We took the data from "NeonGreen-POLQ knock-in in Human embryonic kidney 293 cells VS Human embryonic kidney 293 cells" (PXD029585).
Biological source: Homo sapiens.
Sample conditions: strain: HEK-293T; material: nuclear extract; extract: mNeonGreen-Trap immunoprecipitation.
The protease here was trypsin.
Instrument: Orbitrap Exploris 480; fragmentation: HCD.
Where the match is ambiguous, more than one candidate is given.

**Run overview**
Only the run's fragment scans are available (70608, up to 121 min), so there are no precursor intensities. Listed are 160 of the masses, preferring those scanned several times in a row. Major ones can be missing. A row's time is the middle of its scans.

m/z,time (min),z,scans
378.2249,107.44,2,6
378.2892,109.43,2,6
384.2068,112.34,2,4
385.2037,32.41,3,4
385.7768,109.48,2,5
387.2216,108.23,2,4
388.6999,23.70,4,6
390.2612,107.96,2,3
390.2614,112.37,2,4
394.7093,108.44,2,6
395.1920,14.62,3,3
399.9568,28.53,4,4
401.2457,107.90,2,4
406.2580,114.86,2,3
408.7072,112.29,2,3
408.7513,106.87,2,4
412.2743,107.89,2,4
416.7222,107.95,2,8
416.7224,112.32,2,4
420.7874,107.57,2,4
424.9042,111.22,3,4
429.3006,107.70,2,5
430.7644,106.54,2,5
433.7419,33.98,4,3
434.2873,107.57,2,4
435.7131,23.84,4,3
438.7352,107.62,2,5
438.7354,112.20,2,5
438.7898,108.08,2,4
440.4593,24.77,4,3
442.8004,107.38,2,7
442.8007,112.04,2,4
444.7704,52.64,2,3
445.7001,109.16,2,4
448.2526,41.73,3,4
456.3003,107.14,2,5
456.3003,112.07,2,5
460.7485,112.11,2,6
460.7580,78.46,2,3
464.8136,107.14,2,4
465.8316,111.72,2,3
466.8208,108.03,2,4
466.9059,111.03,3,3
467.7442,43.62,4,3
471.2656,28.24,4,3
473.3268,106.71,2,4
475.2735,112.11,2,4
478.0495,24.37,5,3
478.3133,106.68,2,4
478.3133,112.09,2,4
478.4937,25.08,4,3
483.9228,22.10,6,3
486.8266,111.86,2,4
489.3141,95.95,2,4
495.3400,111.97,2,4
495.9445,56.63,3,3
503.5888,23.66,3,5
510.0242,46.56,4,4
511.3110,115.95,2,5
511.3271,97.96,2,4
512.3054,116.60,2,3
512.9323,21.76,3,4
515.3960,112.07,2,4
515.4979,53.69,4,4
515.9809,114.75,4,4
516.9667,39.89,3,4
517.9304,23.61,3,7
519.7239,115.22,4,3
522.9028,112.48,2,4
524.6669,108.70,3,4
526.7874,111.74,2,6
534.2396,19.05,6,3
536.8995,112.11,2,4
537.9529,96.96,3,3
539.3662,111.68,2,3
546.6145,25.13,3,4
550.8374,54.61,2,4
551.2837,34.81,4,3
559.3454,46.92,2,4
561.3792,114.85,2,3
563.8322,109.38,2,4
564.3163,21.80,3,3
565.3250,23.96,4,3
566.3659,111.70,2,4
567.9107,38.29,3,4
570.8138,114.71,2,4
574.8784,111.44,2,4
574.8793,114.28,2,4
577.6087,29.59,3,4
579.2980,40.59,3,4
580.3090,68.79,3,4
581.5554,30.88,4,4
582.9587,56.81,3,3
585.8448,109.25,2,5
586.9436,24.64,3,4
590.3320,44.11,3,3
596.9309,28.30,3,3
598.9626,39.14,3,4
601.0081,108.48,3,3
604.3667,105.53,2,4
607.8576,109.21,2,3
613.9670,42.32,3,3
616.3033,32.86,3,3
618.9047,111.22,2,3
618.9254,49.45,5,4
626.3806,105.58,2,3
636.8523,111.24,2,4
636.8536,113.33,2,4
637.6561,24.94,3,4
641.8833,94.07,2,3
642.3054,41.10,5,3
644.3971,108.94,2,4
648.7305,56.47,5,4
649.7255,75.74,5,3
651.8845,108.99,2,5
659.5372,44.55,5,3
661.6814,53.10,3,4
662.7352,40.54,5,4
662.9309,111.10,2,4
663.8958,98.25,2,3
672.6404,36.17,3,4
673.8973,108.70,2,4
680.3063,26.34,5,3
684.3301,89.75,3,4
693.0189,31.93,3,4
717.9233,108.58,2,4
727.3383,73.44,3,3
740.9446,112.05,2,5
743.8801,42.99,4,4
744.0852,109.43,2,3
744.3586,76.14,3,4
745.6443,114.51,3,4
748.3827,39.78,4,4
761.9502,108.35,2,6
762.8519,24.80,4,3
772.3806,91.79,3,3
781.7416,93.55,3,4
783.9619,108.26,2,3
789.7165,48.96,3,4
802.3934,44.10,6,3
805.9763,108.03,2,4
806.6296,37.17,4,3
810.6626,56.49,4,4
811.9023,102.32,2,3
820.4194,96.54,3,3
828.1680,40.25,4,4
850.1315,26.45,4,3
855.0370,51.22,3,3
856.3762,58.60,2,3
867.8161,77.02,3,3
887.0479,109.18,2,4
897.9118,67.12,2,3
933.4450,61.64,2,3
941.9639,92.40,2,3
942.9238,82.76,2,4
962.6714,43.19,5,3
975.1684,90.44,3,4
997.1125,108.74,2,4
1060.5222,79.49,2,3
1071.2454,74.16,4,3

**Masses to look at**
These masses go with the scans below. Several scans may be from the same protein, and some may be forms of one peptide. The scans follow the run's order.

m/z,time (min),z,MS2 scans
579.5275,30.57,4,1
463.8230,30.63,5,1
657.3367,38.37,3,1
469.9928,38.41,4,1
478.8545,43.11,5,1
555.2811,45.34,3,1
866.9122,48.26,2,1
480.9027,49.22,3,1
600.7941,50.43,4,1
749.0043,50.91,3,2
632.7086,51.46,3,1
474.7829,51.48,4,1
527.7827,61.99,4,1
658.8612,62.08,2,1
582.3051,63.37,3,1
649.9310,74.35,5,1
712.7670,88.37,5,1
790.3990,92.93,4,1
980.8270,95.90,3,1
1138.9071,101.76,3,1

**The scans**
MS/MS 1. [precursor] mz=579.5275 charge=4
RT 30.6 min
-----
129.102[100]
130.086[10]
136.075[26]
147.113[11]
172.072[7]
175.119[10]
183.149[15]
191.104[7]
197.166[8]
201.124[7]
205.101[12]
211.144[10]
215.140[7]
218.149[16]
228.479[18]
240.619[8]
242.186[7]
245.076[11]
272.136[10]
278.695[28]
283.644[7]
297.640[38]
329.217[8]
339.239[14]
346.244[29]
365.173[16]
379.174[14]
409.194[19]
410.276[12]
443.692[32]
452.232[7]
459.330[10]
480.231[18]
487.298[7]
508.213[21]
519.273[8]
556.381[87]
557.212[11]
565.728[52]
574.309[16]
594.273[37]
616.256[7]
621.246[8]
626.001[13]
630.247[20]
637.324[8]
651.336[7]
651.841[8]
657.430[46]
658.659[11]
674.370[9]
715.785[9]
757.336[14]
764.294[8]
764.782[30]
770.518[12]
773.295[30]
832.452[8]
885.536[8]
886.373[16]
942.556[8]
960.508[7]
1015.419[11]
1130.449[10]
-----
Candidate peptides:
1. RDHANYEEDENGDITPIKAK, firm, 99%
Protein: M-phase phosphoprotein 6 (MPHOSPH6, Q99547)
Fragment assignments:
- 129.102: y1-H2O
- 130.086: y1-NH3
- 136.075: immonium Y
- 147.113: y1
- 172.072: int(NG)
- 183.149: int(PI-CO)
- 201.124: y2-NH3
- 205.101: b3++
- 211.144: int(PI)
- 215.140: int(IT)
- 218.149: y2
- 240.619: b4++
- 242.186: int(IK)
- 245.076: int(ED)
- 272.136: b2
- 278.695: y5++
- 297.640: b5++
- 329.217: y6++
- 339.239: int(PIK)
- 346.244: y3
- 379.174: b6++
- 409.194: b3
- 410.276: int(PIKA)
- 443.692: b7++
- 452.232: a4
- 459.330: y4
- 480.231: b4
- 508.213: b8++
- 556.381: y5
- 557.212: b9-NH3++
- 565.728: b9++
- 594.273: b5
- 621.246: b10-H2O++
- 630.247: b10++
- 657.430: y6
- 715.785: b12++
- 757.336: b6
- 764.294: b13-H2O++
- 764.782: b13-NH3++
- 770.518: y7
- 773.295: b13++
- 885.536: y8
- 886.373: b7
- 942.556: y9
- 1015.419: b8
- 1130.449: b9

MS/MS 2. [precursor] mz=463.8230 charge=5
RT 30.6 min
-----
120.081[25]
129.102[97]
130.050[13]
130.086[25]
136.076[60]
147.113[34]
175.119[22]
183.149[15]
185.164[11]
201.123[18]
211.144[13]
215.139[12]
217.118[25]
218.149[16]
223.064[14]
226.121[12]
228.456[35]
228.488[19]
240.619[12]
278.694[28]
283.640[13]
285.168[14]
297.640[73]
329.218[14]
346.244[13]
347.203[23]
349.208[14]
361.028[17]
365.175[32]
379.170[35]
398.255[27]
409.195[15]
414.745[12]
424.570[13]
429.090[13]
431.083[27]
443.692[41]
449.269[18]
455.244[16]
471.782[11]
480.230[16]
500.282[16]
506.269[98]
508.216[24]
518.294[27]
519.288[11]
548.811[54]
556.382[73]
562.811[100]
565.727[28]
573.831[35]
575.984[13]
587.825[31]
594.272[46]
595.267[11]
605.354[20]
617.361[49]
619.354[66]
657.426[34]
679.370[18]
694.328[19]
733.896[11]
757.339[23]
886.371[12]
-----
The same neutral mass as scan 1, at another charge and at about the same time. Recurring here: that scan's b9++, y1, y2, y3, y5, y5++, y6 and y6++.
Candidate peptides:
1. RDHANYEEDENGDITPIKAK, firm, 99%
Protein: M-phase phosphoprotein 6 (MPHOSPH6, Q99547)
Fragment assignments:
- 129.102: y1-H2O
- 130.086: y1-NH3
- 136.076: immonium Y
- 147.113: y1
- 201.123: y2-NH3
- 218.149: y2
- 240.619: b4++
- 278.694: y5++
- 297.640: b5++
- 329.218: y6++
- 346.244: y3
- 379.170: b6++
- 409.195: b3
- 443.692: b7++
- 471.782: y9++
- 480.230: b4
- 508.216: b8++
- 556.382: y5
- 565.727: b9++
- 594.272: b5
- 657.426: y6
- 757.339: b6
- 886.371: b7

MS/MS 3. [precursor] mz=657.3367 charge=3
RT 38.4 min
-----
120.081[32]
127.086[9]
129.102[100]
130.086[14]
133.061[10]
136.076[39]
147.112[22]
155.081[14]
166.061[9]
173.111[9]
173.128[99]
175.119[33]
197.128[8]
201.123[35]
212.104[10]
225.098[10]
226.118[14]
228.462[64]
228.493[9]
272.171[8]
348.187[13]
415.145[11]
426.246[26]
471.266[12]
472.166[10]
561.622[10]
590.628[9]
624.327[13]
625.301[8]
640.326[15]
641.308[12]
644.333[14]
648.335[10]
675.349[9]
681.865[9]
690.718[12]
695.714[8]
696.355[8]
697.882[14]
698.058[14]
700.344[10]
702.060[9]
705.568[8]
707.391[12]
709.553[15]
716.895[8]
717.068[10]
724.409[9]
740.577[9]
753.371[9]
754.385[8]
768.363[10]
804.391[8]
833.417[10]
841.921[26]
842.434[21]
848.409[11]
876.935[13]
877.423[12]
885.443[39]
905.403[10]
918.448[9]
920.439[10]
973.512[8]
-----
Candidate peptides:
1. SLSPQDRAAYKEYISNK, good, 90%
Protein: Nucleolar transcription factor 1 (UBTF, P17480)
Fragment assignments:
- 129.102: y1-H2O
- 130.086: y1-NH3
- 136.076: immonium Y
- 147.112: y1
- 173.128: a2
- 201.123: b2
- 348.187: y3
- 561.622: y14+++
- 590.628: y15+++
- 624.327: y5
- 753.371: y6
- 833.417: y14-NH3++
- 841.921: y14++
- 876.935: y15-NH3++
- 885.443: y15++

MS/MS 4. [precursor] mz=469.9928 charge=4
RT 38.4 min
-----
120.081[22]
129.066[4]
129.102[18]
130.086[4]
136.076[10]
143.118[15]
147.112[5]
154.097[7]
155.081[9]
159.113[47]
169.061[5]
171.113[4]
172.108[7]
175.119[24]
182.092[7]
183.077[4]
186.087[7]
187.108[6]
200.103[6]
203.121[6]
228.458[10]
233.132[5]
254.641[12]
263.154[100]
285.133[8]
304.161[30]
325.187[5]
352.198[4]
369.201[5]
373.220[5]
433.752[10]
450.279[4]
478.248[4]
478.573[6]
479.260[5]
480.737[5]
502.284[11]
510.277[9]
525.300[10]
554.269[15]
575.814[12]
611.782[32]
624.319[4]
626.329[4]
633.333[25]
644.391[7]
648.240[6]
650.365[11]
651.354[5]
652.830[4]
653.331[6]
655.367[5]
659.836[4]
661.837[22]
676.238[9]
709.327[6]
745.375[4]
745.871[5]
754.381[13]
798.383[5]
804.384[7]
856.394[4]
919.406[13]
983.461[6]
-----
Candidate peptides:
1. QAAVGQGDFHLLDHRGR, firm, 99%
Protein: Protein SCO2 homolog, mitochondrial (SCO2, O43819)
Fragment assignments:
- 120.081: immonium F
- 130.086: y3+++
- 143.118: int(AV-CO)
- 171.113: int(AV)
- 172.108: a2
- 175.119: y1
- 182.092: b2-H2O
- 183.077: b2-NH3
- 186.087: int(GQ)
- 200.103: b2
- 254.641: y4-NH3++
- 263.154: y4++
- 285.133: int(FH)
- 352.198: b4-H2O
- 433.752: y7++
- 479.260: int(HLLD)
- 502.284: y8++
- 525.300: y4
- 554.269: b11-NH3++
- 575.814: y9++
- 624.319: y10-H2O++
- 633.333: y10++
- 652.830: y11-H2O++
- 653.331: y11-NH3++
- 661.837: y11++
- 709.327: b8-H2O
- 745.871: y13-NH3++
- 754.381: y13++
- 856.394: b9-H2O

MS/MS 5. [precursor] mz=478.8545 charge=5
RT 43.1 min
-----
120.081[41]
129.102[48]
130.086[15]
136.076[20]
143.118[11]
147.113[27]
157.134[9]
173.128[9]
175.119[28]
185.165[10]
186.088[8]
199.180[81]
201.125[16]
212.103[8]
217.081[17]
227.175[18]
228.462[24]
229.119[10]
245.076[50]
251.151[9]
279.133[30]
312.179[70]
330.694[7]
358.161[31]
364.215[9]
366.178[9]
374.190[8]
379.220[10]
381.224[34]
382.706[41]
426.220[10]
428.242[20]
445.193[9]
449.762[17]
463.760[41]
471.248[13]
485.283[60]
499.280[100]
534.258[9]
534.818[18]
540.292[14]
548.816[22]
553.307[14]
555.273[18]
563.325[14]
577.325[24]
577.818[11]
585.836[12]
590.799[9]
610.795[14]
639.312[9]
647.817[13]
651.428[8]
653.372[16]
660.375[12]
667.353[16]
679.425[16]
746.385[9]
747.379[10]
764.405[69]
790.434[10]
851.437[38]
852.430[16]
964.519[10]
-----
Candidate peptides:
1. RTEALRQAAVGQGDFHLLDHR, firm, 99%
Protein: Protein SCO2 homolog, mitochondrial (SCO2, O43819)
Fragment assignments:
- 120.081: immonium F
- 175.119: y1
- 312.179: y2
- 364.215: b6++
- 366.178: int(LDH)
- 428.242: b7++
- 463.760: b8++
- 499.280: b9++
- 540.292: y4
- 548.816: b10++
- 553.307: b5-H2O
- 555.273: y9++
- 577.325: b11++
- 610.795: y10-NH3++
- 639.312: y11-NH3++
- 647.817: y11++
- 653.372: y5
- 790.434: y6
Further peaks fit a co-eluting peptide: LLDELSPNTAPHK [z=3] - y1 147.113, b2 227.175, y3 381.224, b4 471.248, y6 667.353, y7 764.405, y8 851.437, y9 964.519

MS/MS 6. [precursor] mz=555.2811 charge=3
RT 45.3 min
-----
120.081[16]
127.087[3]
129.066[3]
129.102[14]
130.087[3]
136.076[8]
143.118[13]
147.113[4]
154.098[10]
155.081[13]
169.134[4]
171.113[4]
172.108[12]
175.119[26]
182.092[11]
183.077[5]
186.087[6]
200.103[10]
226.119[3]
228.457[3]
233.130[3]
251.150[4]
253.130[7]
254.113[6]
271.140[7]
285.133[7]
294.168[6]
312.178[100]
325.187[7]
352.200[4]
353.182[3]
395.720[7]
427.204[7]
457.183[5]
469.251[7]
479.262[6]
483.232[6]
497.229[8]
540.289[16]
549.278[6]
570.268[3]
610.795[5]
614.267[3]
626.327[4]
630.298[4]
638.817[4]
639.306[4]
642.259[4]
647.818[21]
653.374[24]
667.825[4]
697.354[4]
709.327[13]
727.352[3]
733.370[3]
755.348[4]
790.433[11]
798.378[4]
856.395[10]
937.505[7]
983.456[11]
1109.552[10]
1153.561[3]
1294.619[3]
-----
Compared with scan 4, the neutral mass is about 213.12 Da lighter. Recurring here: scan 4's b2 and y1. Shifted by that mass, divided by the ion's charge: that scan's y4 to 312.178 (y2 here), y8++ to 395.720 (y6++ here), y9++ to 469.251 (y7++ here), y13++ to 647.818 (y11++ here).
Candidate peptides:
1. QAAVGQGDFHLLDHR, firm, 99%
Protein: Protein SCO2 homolog, mitochondrial (SCO2, O43819)
Fragment assignments:
- 120.081: immonium F
- 143.118: int(AV-CO)
- 171.113: int(AV)
- 172.108: a2
- 175.119: y1
- 182.092: b2-H2O
- 183.077: b2-NH3
- 186.087: int(GQ)
- 200.103: b2
- 251.150: int(HL)
- 253.130: b3-H2O
- 254.113: b3-NH3
- 271.140: b3
- 285.133: int(FH)
- 294.168: y2-H2O
- 312.178: y2
- 352.200: b4-H2O
- 353.182: b4-NH3
- 395.720: y6++
- 427.204: y3
- 457.183: int(GDFH)
- 469.251: y7++
- 479.262: int(HLLD)
- 497.229: b10-H2O++
- 540.289: y4
- 549.278: precursor-H2O+++
- 638.817: y11-H2O++
- 639.306: y11-NH3++
- 647.818: y11++
- 653.374: y5
- 667.825: b13-H2O++
- 697.354: y12++
- 709.327: b8-H2O
- 790.433: y6
- 856.395: b9-H2O
- 937.505: y7
- 1109.552: y9
- 1294.619: y11

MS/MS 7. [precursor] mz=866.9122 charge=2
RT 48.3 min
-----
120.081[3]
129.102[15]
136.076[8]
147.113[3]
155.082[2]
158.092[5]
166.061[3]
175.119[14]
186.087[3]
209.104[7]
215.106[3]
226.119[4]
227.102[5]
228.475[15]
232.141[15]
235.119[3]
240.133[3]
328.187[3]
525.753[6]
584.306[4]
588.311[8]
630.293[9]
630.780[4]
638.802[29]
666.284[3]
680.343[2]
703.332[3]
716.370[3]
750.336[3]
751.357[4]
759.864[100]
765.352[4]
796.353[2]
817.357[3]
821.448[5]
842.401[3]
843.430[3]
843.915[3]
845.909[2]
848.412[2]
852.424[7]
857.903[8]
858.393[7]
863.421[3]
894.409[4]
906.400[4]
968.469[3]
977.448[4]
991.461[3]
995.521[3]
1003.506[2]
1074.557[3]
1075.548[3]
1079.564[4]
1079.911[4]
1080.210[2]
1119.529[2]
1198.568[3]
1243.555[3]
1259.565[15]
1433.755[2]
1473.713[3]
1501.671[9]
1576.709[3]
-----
Candidate peptides:
1. VDLEPEREVMSSEGR, firm, 99%
Protein: Ras-related protein Rap-2c (RAP2C, Q9Y3L5)
Fragment assignments:
- 158.092: y1-NH3
- 175.119: y1
- 215.106: b2
- 227.102: int(EP)
- 232.141: y2
- 328.187: b3
- 525.753: y9++
- 630.293: y11-NH3++
- 638.802: y11++
- 666.284: y6
- 703.332: y12++
- 751.357: b13++
- 759.864: y13++
- 765.352: y7
- 857.903: precursor-H2O++
- 858.393: precursor-NH3++
- 894.409: y8
- 968.469: b8
- 1198.568: b10
- 1259.565: y11-NH3
- 1501.671: b13

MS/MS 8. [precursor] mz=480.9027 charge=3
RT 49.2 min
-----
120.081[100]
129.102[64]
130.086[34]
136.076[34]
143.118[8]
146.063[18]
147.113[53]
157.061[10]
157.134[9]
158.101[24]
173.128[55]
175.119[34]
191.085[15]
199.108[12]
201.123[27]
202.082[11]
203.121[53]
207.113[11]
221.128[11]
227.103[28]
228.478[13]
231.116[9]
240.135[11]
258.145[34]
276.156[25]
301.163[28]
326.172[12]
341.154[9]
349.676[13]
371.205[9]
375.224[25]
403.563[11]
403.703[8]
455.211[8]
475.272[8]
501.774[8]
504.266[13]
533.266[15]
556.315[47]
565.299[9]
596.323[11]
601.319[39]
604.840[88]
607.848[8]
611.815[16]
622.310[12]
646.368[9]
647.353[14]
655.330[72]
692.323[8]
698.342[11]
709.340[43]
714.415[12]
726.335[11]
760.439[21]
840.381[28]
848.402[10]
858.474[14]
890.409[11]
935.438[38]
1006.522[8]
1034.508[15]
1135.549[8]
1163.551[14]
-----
Candidate peptides:
1. MSFRGFNPEVEK, firm, 99%
Protein: M-phase phosphoprotein 6 (MPHOSPH6, Q99547)
Fragment assignments:
- 120.081: immonium F
- 129.102: y1-H2O
- 130.086: y1-NH3
- 147.113: y1
- 191.085: a2
- 258.145: y2-H2O
- 276.156: y2
- 301.163: y5++
- 326.172: int(PEV)
- 349.676: y6-NH3++
- 375.224: y3
- 455.211: int(PEVE)
- 504.266: y4
- 601.319: y5
- 611.815: y10++
- 655.330: y11++
- 698.342: y6-NH3
- 726.335: b6
- 840.381: b7

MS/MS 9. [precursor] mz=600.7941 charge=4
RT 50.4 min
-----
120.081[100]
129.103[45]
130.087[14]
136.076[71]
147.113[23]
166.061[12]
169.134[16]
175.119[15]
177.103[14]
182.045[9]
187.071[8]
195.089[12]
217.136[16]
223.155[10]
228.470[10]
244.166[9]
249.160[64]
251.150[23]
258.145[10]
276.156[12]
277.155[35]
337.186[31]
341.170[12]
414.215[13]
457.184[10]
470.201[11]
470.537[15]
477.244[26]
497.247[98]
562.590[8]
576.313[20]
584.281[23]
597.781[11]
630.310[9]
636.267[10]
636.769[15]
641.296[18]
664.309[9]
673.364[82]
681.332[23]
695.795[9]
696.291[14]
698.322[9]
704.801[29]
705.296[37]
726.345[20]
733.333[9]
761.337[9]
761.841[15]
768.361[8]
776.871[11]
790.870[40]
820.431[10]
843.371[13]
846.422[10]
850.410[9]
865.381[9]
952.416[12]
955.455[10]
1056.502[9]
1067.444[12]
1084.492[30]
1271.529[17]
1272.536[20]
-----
Candidate peptides:
1. RGAPDPRVDDDSLGEFPVTNSR, good, 90%
Protein: Zinc finger protein ubi-d4 (DPF2, Q92785)
Fragment assignments:
- 120.081: immonium F
- 175.119: y1
- 258.145: int(SLG)
- 337.186: y6++
- 477.244: y4
- 497.247: b5
- 576.313: y5
- 597.781: b11++
- 641.296: b12++
- 673.364: y6
- 726.345: b14++
- 790.870: b15++
- 820.431: y7

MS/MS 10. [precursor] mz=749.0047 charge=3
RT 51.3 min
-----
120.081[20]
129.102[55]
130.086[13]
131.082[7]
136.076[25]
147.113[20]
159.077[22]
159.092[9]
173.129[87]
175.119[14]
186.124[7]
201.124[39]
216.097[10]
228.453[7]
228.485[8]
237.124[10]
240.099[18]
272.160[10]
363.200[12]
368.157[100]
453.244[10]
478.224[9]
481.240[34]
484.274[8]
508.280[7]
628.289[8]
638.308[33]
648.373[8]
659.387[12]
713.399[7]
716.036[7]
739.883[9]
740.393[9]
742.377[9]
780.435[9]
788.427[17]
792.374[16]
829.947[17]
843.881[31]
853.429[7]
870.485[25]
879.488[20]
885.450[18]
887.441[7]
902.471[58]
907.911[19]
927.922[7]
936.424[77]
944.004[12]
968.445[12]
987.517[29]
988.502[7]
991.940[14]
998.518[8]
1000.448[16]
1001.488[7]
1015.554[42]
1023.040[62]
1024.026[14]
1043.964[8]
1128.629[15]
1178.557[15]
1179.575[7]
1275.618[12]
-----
Candidate peptides:
1. TGSQGQCTQVRVEFMDDTSR, firm, 99%
Protein: Small ribosomal subunit protein eS28 (RPS28, P62857)
Fragment assignments:
- 120.081: immonium F
- 131.082: a2
- 159.077: b2
- 175.119: y1
- 363.200: y3
- 478.224: y4
- 628.289: y10++
- 792.374: y13++
- 843.881: y14++
- 907.911: y15++
- 936.424: y16++
- 991.940: y17-NH3++
- 1000.448: y17++
- 1043.964: y18++

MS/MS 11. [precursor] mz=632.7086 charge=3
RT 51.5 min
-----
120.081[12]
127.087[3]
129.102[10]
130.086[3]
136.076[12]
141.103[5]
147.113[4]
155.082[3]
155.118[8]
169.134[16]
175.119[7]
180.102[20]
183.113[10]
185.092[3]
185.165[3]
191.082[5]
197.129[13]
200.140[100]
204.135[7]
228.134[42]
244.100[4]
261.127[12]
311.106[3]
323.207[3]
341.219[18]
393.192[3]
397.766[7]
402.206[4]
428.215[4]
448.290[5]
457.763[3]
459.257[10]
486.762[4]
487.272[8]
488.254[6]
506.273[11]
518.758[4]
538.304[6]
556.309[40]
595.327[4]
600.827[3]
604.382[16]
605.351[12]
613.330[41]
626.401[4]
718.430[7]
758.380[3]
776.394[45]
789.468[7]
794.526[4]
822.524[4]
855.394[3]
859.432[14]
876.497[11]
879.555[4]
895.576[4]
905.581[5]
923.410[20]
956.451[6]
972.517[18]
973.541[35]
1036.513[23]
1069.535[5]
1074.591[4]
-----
Candidate peptides:
1. VLRKEPVTPSALVLMSR, firm, 99%
Protein: Aurora kinase B (AURKB, Q96GD4)
Fragment assignments:
- 175.119: y1
- 185.165: a2
- 393.192: y3
- 487.272: y9++
- 506.273: y4
- 605.351: y5
- 626.401: b5
- 718.430: y6
- 789.468: y7
- 794.526: a7
- 822.524: b7
- 876.497: y8
- 973.541: y9
- 1074.591: y10
Further peaks fit a co-eluting peptide: NILM[Oxidation]YGPPGTGK [z=2] - y1 147.113, y2 204.135, b2 228.134, b3 341.219, y5 459.257, b4 488.254, y6 556.309, y7 613.330, y8 776.394, y10 1036.513

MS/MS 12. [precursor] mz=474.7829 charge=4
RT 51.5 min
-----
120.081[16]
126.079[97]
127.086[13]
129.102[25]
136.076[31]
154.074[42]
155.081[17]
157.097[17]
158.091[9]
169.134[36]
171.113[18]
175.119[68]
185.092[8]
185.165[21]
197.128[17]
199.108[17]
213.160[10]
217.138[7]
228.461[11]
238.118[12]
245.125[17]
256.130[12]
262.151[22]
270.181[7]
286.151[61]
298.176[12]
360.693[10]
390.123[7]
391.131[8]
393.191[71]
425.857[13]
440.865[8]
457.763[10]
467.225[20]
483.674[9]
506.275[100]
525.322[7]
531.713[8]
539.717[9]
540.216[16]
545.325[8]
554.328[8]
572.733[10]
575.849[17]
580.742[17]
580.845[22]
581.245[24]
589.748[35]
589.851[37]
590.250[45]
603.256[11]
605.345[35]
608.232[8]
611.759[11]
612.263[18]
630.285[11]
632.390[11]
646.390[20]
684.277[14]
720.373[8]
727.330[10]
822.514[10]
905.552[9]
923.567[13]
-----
The same neutral mass as scan 11, in a different charge state and at about the same time. Shared peaks include scan 11's b7, y1, y3, y4 and y5.
Candidate peptides:
1. VLRKEPVTPSALVLMSR, firm, 99%
Protein: Aurora kinase B (AURKB, Q96GD4)
Fragment assignments:
- 158.091: y1-NH3
- 175.119: y1
- 185.165: a2
- 213.160: b2
- 238.118: int(PSA-H2O)
- 245.125: y2-NH3
- 256.130: int(PSA)
- 262.151: y2
- 298.176: int(PVT)
- 393.191: y3
- 506.275: y4
- 545.325: b10-H2O++
- 554.328: b10++
- 580.845: b11-H2O++
- 589.851: b11++
- 605.345: y5
- 646.390: b12++
- 822.514: b7
- 905.552: b8-H2O
- 923.567: b8

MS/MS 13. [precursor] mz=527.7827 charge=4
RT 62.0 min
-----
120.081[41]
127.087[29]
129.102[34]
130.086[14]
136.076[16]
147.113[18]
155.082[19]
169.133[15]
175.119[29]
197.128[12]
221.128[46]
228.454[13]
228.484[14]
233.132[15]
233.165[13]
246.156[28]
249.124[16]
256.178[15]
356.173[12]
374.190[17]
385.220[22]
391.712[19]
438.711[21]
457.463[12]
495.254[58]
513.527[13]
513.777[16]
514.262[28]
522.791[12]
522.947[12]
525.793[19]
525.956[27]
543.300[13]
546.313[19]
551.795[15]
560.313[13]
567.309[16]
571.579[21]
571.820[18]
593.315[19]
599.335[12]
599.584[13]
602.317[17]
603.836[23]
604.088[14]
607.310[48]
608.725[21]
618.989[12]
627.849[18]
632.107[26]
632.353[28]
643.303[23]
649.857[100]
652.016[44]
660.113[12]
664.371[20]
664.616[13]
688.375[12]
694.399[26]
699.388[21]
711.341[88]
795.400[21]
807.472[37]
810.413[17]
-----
Candidate peptides:
1. GPVREGDVLT[Dehydrated]LLESEREAR, good, 90%
Protein: Small ribosomal subunit protein eS28 (RPS28, P62857)
Fragment assignments:
- 127.087: a2
- 155.082: b2
- 175.119: y1
- 246.156: y2
- 356.173: b7++
- 374.190: y6++
- 385.220: int(VRE)
- 438.711: y7++
- 495.254: y8++
- 513.527: y18++++
- 513.777: y18++++ iso1
- 551.795: y9++
- 560.313: b11++
- 593.315: y10++
- 618.989: y16+++
- 649.857: y11++
- 652.016: y17+++
- 699.388: y12++
- 711.341: b7
- 810.413: b8

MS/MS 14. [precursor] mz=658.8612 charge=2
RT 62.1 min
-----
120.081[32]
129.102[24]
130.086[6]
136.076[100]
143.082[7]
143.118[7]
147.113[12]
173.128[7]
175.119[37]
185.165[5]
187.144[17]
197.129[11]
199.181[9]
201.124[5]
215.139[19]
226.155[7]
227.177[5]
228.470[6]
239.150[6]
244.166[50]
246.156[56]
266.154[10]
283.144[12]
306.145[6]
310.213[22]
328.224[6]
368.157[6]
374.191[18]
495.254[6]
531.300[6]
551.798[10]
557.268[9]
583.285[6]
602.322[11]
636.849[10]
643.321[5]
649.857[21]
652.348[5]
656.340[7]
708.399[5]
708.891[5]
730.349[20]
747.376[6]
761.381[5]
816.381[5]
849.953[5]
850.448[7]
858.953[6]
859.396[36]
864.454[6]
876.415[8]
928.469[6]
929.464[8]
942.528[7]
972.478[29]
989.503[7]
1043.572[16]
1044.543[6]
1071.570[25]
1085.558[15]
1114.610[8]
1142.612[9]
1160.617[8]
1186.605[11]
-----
Against scan 13, this peptide measures about 791.39 Da lighter. Shared peaks include that scan's y1, y2, y6++, y8++ and y9++.
Candidate peptides:
1. LTLLESEREAR, firm, 99%
Protein: Small ribosomal subunit protein eS28 (RPS28, P62857)
Fragment assignments:
- 175.119: y1
- 187.144: a2
- 197.129: b2-H2O
- 199.181: int(LL-CO)
- 215.139: b2
- 227.177: int(LL)
- 246.156: y2
- 310.213: b3-H2O
- 328.224: b3
- 374.191: y6++
- 495.254: y8++
- 531.300: y4
- 551.798: y9++
- 602.322: y10++
- 643.321: y5-NH3
- 649.857: precursor-H2O++
- 730.349: y6-NH3
- 747.376: y6
- 859.396: y7-NH3
- 876.415: y7
- 942.528: b8
- 972.478: y8-NH3
- 989.503: y8
- 1043.572: a9
- 1071.570: b9
- 1085.558: y9-NH3
- 1114.610: a10
- 1142.612: b10
- 1186.605: y10-NH3

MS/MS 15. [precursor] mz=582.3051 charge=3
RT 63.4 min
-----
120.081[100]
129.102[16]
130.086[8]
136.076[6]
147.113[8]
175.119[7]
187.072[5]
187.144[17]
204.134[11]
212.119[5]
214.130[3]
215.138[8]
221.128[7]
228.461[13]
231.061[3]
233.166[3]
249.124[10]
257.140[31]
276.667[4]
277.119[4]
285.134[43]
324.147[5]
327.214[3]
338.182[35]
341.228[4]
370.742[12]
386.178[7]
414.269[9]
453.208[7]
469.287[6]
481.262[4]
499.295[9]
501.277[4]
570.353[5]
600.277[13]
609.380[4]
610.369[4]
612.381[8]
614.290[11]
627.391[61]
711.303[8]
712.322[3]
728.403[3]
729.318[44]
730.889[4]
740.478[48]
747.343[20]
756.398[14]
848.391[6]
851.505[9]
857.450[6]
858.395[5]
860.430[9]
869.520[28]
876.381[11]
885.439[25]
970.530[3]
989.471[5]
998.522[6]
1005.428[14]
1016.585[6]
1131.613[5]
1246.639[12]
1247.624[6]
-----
Candidate peptides:
1. HFTIDDFEIGRPLGK, firm, 99%
Protein: Aurora kinase B (AURKB, Q96GD4)
Fragment assignments:
- 120.081: immonium F
- 129.102: y1-H2O
- 130.086: y1-NH3
- 147.113: y1
- 187.144: int(TI-CO)
- 204.134: y2
- 214.130: int(GR)
- 215.138: int(TI)
- 221.128: int(FT-CO)
- 231.061: int(DD)
- 249.124: int(FT)
- 257.140: a2
- 277.119: int(FE)
- 285.134: b2
- 327.214: int(IGR)
- 370.742: y7++
- 386.178: b3
- 414.269: y4
- 610.369: y6-NH3
- 614.290: b5
- 627.391: y6
- 711.303: b6-H2O
- 729.318: b6
- 730.889: y13++
- 740.478: y7
- 848.391: a7
- 851.505: y8-H2O
- 869.520: y8
- 876.381: b7
- 1005.428: b8
- 1016.585: y9
- 1131.613: y10
- 1246.639: y11
Further peaks fit a co-eluting peptide: RAIQTGEELFFDYR [z=3] - y1 175.119, y2 338.182, b3 341.228, y3 453.208, b4 469.287, y4 600.277, y5 747.343, b7 756.398, y6 860.430, b8 885.439, y7 989.471, b9 998.522

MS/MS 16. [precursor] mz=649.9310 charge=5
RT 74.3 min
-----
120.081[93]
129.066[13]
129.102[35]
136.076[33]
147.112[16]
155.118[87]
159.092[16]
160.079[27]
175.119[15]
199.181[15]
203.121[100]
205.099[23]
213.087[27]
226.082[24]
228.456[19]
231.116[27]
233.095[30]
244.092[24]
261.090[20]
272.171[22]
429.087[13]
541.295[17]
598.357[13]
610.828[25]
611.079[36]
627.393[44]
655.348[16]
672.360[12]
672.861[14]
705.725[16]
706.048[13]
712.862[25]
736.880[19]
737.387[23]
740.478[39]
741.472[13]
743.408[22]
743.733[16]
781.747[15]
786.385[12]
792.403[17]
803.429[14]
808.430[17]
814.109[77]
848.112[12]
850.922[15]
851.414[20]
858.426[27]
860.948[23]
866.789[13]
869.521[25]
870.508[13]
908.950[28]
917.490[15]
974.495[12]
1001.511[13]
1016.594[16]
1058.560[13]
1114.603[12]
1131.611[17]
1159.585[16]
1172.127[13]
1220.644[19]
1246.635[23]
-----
Compared with scan 15, this peptide measures about 1500.73 Da heavier. The peaks in common include that scan's y1, y6, y7, y8, y9, y10 and y11.
Candidate peptides:
1. VMENSSGTPDILTRHFTIDDFEIGRPLGK, firm, 99%
Protein: Aurora kinase B (AURKB, Q96GD4)
Fragment assignments:
- 120.081: immonium F
- 129.102: y1-H2O
- 147.112: y1
- 203.121: a2
- 231.116: b2
- 627.393: y6
- 705.725: y18+++
- 740.478: y7
- 743.408: y19+++
- 781.747: y20+++
- 814.109: y21+++
- 866.789: y23+++
- 869.521: y8
- 1001.511: y17++
- 1016.594: y9
- 1114.603: y19++
- 1131.611: y10
- 1172.127: y20++
- 1220.644: y21++
- 1246.635: y11

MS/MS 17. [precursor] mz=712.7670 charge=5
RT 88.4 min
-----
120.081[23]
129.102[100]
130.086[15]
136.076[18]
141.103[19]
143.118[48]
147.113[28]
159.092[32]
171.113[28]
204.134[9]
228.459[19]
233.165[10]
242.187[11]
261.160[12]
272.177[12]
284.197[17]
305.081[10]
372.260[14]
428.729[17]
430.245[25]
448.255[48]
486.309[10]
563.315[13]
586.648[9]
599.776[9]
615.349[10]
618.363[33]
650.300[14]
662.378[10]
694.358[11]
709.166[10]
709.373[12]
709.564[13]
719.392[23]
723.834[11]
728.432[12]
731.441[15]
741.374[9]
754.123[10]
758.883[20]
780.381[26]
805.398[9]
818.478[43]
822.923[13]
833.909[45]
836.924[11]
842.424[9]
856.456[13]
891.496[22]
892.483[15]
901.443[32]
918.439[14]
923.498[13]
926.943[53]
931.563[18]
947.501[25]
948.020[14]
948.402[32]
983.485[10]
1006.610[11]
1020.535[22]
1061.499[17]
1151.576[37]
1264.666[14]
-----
Candidate peptides:
1. MLRTESDDLHTFLLEIKETTESLHGDISSLK selected as M+1, firm, 99%
Protein: Nuclear pore complex protein Nup214 (NUP214, P35658)
Fragment assignments:
- 120.081: immonium F
- 129.102: y1-H2O
- 130.086: y1-NH3
- 147.113: y1
- 242.187: y2-H2O
- 428.729: y8++
- 586.648: y16+++
- 599.776: b10++
- 650.300: b11++
- 662.378: y6
- 694.358: y13++
- 709.166: precursor-NH3^5
- 709.373: precursor-NH3^5 iso1
- 719.392: y7
- 723.834: b12++
- 758.883: y14++
- 780.381: b13++
- 822.923: y15++
- 836.924: b14++
- 856.456: y8
- 901.443: b15++
- 948.402: b8
- 1061.499: b9

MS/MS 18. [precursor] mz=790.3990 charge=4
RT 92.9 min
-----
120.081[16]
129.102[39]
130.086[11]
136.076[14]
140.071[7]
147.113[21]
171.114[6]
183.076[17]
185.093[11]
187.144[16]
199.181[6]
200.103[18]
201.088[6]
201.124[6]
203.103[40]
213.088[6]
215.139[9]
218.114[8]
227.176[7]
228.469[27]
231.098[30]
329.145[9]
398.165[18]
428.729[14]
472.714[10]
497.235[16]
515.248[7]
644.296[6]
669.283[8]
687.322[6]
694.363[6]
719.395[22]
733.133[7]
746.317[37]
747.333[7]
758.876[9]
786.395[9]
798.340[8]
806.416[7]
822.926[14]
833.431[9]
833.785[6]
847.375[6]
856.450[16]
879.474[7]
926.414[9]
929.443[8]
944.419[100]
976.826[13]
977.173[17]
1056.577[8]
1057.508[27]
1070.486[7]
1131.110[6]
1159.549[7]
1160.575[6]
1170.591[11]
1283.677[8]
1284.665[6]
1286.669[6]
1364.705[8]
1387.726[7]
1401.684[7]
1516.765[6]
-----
Candidate peptides:
1. TESDDLHTFLLEIKETTESLHGDISSLK, good, 90%
Protein: Nuclear pore complex protein Nup214 (NUP214, P35658)
Fragment assignments:
- 120.081: immonium F
- 129.102: y1-H2O
- 130.086: y1-NH3
- 147.113: y1
- 203.103: a2
- 213.088: b2-H2O
- 231.098: b2
- 428.729: y8++
- 694.363: y13++
- 719.395: y7
- 758.876: y14++
- 798.340: b7
- 822.926: y15++
- 833.431: y22+++
- 856.450: y8
- 879.474: y16++
- 976.826: y26+++
- 1056.577: y10
- 1159.549: b10
- 1286.669: y12
- 1387.726: y13
- 1516.765: y14

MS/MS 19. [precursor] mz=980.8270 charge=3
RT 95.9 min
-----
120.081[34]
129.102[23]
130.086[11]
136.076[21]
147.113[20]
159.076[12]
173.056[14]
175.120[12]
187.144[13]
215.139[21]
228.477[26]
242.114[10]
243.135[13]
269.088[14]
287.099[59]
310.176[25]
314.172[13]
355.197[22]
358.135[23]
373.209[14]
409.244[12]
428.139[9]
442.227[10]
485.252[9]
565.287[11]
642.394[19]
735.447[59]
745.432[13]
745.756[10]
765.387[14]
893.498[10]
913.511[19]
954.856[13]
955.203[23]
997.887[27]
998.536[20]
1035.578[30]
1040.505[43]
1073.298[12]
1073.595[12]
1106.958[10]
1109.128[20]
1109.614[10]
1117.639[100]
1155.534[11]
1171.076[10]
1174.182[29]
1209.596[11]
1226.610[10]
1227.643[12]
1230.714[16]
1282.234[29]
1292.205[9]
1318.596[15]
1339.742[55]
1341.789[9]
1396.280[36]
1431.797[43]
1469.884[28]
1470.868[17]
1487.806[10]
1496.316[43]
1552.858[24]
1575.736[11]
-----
Candidate peptides:
1. SALTVQFVTGTFIEKYDPTIEDFYR, good, 90%
Protein: Ras-related protein Rap-2c (RAP2C, Q9Y3L5) (or a close relative)
Fragment assignments:
- 120.081: immonium F
- 136.076: immonium Y
- 159.076: b2
- 175.120: y1
- 355.197: b4-H2O
- 373.209: b4
- 485.252: y3
- 1040.505: y8
- 1155.534: y9
- 1171.076: y19++
- 1318.596: y10
- 1575.736: y12
Further peaks fit a co-eluting peptide: DGNASGTTLLEALDCILPPTRPTDKPLRLPLQDVYK [z=4] - y1 147.113, b2 173.056, b3 287.099, y2 310.176, b4 358.135, y3 409.244, y11 1341.789, y12 1469.884

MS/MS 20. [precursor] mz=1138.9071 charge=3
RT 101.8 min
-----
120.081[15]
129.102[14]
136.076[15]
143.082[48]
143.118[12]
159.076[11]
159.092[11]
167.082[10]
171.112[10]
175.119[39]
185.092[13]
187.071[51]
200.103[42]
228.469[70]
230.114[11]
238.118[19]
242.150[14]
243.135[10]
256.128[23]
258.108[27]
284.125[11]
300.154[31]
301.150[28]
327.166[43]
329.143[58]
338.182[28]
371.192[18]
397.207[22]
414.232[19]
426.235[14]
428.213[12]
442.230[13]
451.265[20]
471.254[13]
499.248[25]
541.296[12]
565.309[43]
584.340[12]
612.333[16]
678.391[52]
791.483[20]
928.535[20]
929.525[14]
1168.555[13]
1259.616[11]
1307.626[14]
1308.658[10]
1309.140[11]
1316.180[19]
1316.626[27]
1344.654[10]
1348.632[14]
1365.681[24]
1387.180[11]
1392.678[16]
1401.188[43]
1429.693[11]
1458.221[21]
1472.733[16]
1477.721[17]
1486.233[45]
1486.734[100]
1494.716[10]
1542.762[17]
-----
Candidate peptides:
1. AAGELGIAVCNIPSAAVEETADSTICHILNLYR, good, 90%
Protein: C-terminal-binding protein 2 (CTBP2, P56545)
Fragment assignments:
- 136.076: immonium Y
- 143.082: b2
- 175.119: y1
- 200.103: b3
- 230.114: int(SAA)
- 238.118: int(PSA-H2O)
- 242.150: int(GIA)
- 256.128: int(PSA)
- 258.108: int(AGE)
- 300.154: int(GEL)
- 301.150: a4
- 327.166: int(PSAA)
- 329.143: b4
- 338.182: y2
- 371.192: int(AGEL)
- 414.232: a5
- 426.235: int(PSAAV)
- 442.230: b5
- 451.265: y3
- 471.254: a6
- 499.248: b6
- 565.309: y4
- 584.340: a7
- 612.333: b7
- 678.391: y5
- 791.483: y6
- 928.535: y7

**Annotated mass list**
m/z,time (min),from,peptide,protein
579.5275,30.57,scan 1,RDHANYEEDENGDITPIKAK,MPHOSPH6
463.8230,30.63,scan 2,RDHANYEEDENGDITPIKAK,MPHOSPH6
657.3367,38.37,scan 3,SLSPQDRAAYKEYISNK,UBTF
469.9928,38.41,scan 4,QAAVGQGDFHLLDHRGR,SCO2
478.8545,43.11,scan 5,RTEALRQAAVGQGDFHLLDHR,SCO2
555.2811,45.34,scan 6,QAAVGQGDFHLLDHR,SCO2
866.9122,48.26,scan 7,VDLEPEREVMSSEGR,RAP2C
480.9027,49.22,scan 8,MSFRGFNPEVEK,MPHOSPH6
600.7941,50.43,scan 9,RGAPDPRVDDDSLGEFPVTNSR,DPF2
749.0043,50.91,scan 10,TGSQGQCTQVRVEFMDDTSR,RPS28
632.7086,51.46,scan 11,VLRKEPVTPSALVLMSR,AURKB
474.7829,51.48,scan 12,VLRKEPVTPSALVLMSR,AURKB
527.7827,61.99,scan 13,GPVREGDVLT[Dehydrated]LLESEREAR,RPS28
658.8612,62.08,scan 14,LTLLESEREAR,RPS28
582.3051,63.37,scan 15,HFTIDDFEIGRPLGK,AURKB
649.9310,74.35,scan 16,VMENSSGTPDILTRHFTIDDFEIGRPLGK,AURKB
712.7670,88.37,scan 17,MLRTESDDLHTFLLEIKETTESLHGDISSLK selected as M+1,NUP214
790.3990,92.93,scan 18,TESDDLHTFLLEIKETTESLHGDISSLK,NUP214
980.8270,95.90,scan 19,SALTVQFVTGTFIEKYDPTIEDFYR,RAP2C (or a close relative)
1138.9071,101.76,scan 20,AAGELGIAVCNIPSAAVEETADSTICHILNLYR,CTBP2

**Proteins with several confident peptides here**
- Scans 1, 2 and 8: 2 peptides of M-phase phosphoprotein 6 (MPHOSPH6, Q99547). These scans cover residues 75-86 and 133-152 of its 160 residues.
- Scans 4, 5 and 6: 3 peptides of Protein SCO2 homolog, mitochondrial (SCO2, O43819). These scans cover residues 90-112 of its 266 residues.
- Scans 7 and 19: 2 peptides of Ras-related protein Rap-2c (RAP2C, Q9Y3L5). These scans cover residues 17-41 and 118-132 of its 183 residues. 1 of the peptides could also come from a close relative.
- Scans 10, 13 and 14: 3 peptides of Small ribosomal subunit protein eS28 (RPS28, P62857). These scans cover residues 21-40 and 48-66 of its 69 residues.
- Scans 11, 12, 15 and 16: 3 peptides of Aurora kinase B (AURKB, Q96GD4). These scans cover residues 28-44 and 57-85 of its 344 residues.
- Scans 17 and 18: 2 peptides of Nuclear pore complex protein Nup214 (NUP214, P35658). These scans cover residues 739-769 of its 2090 residues.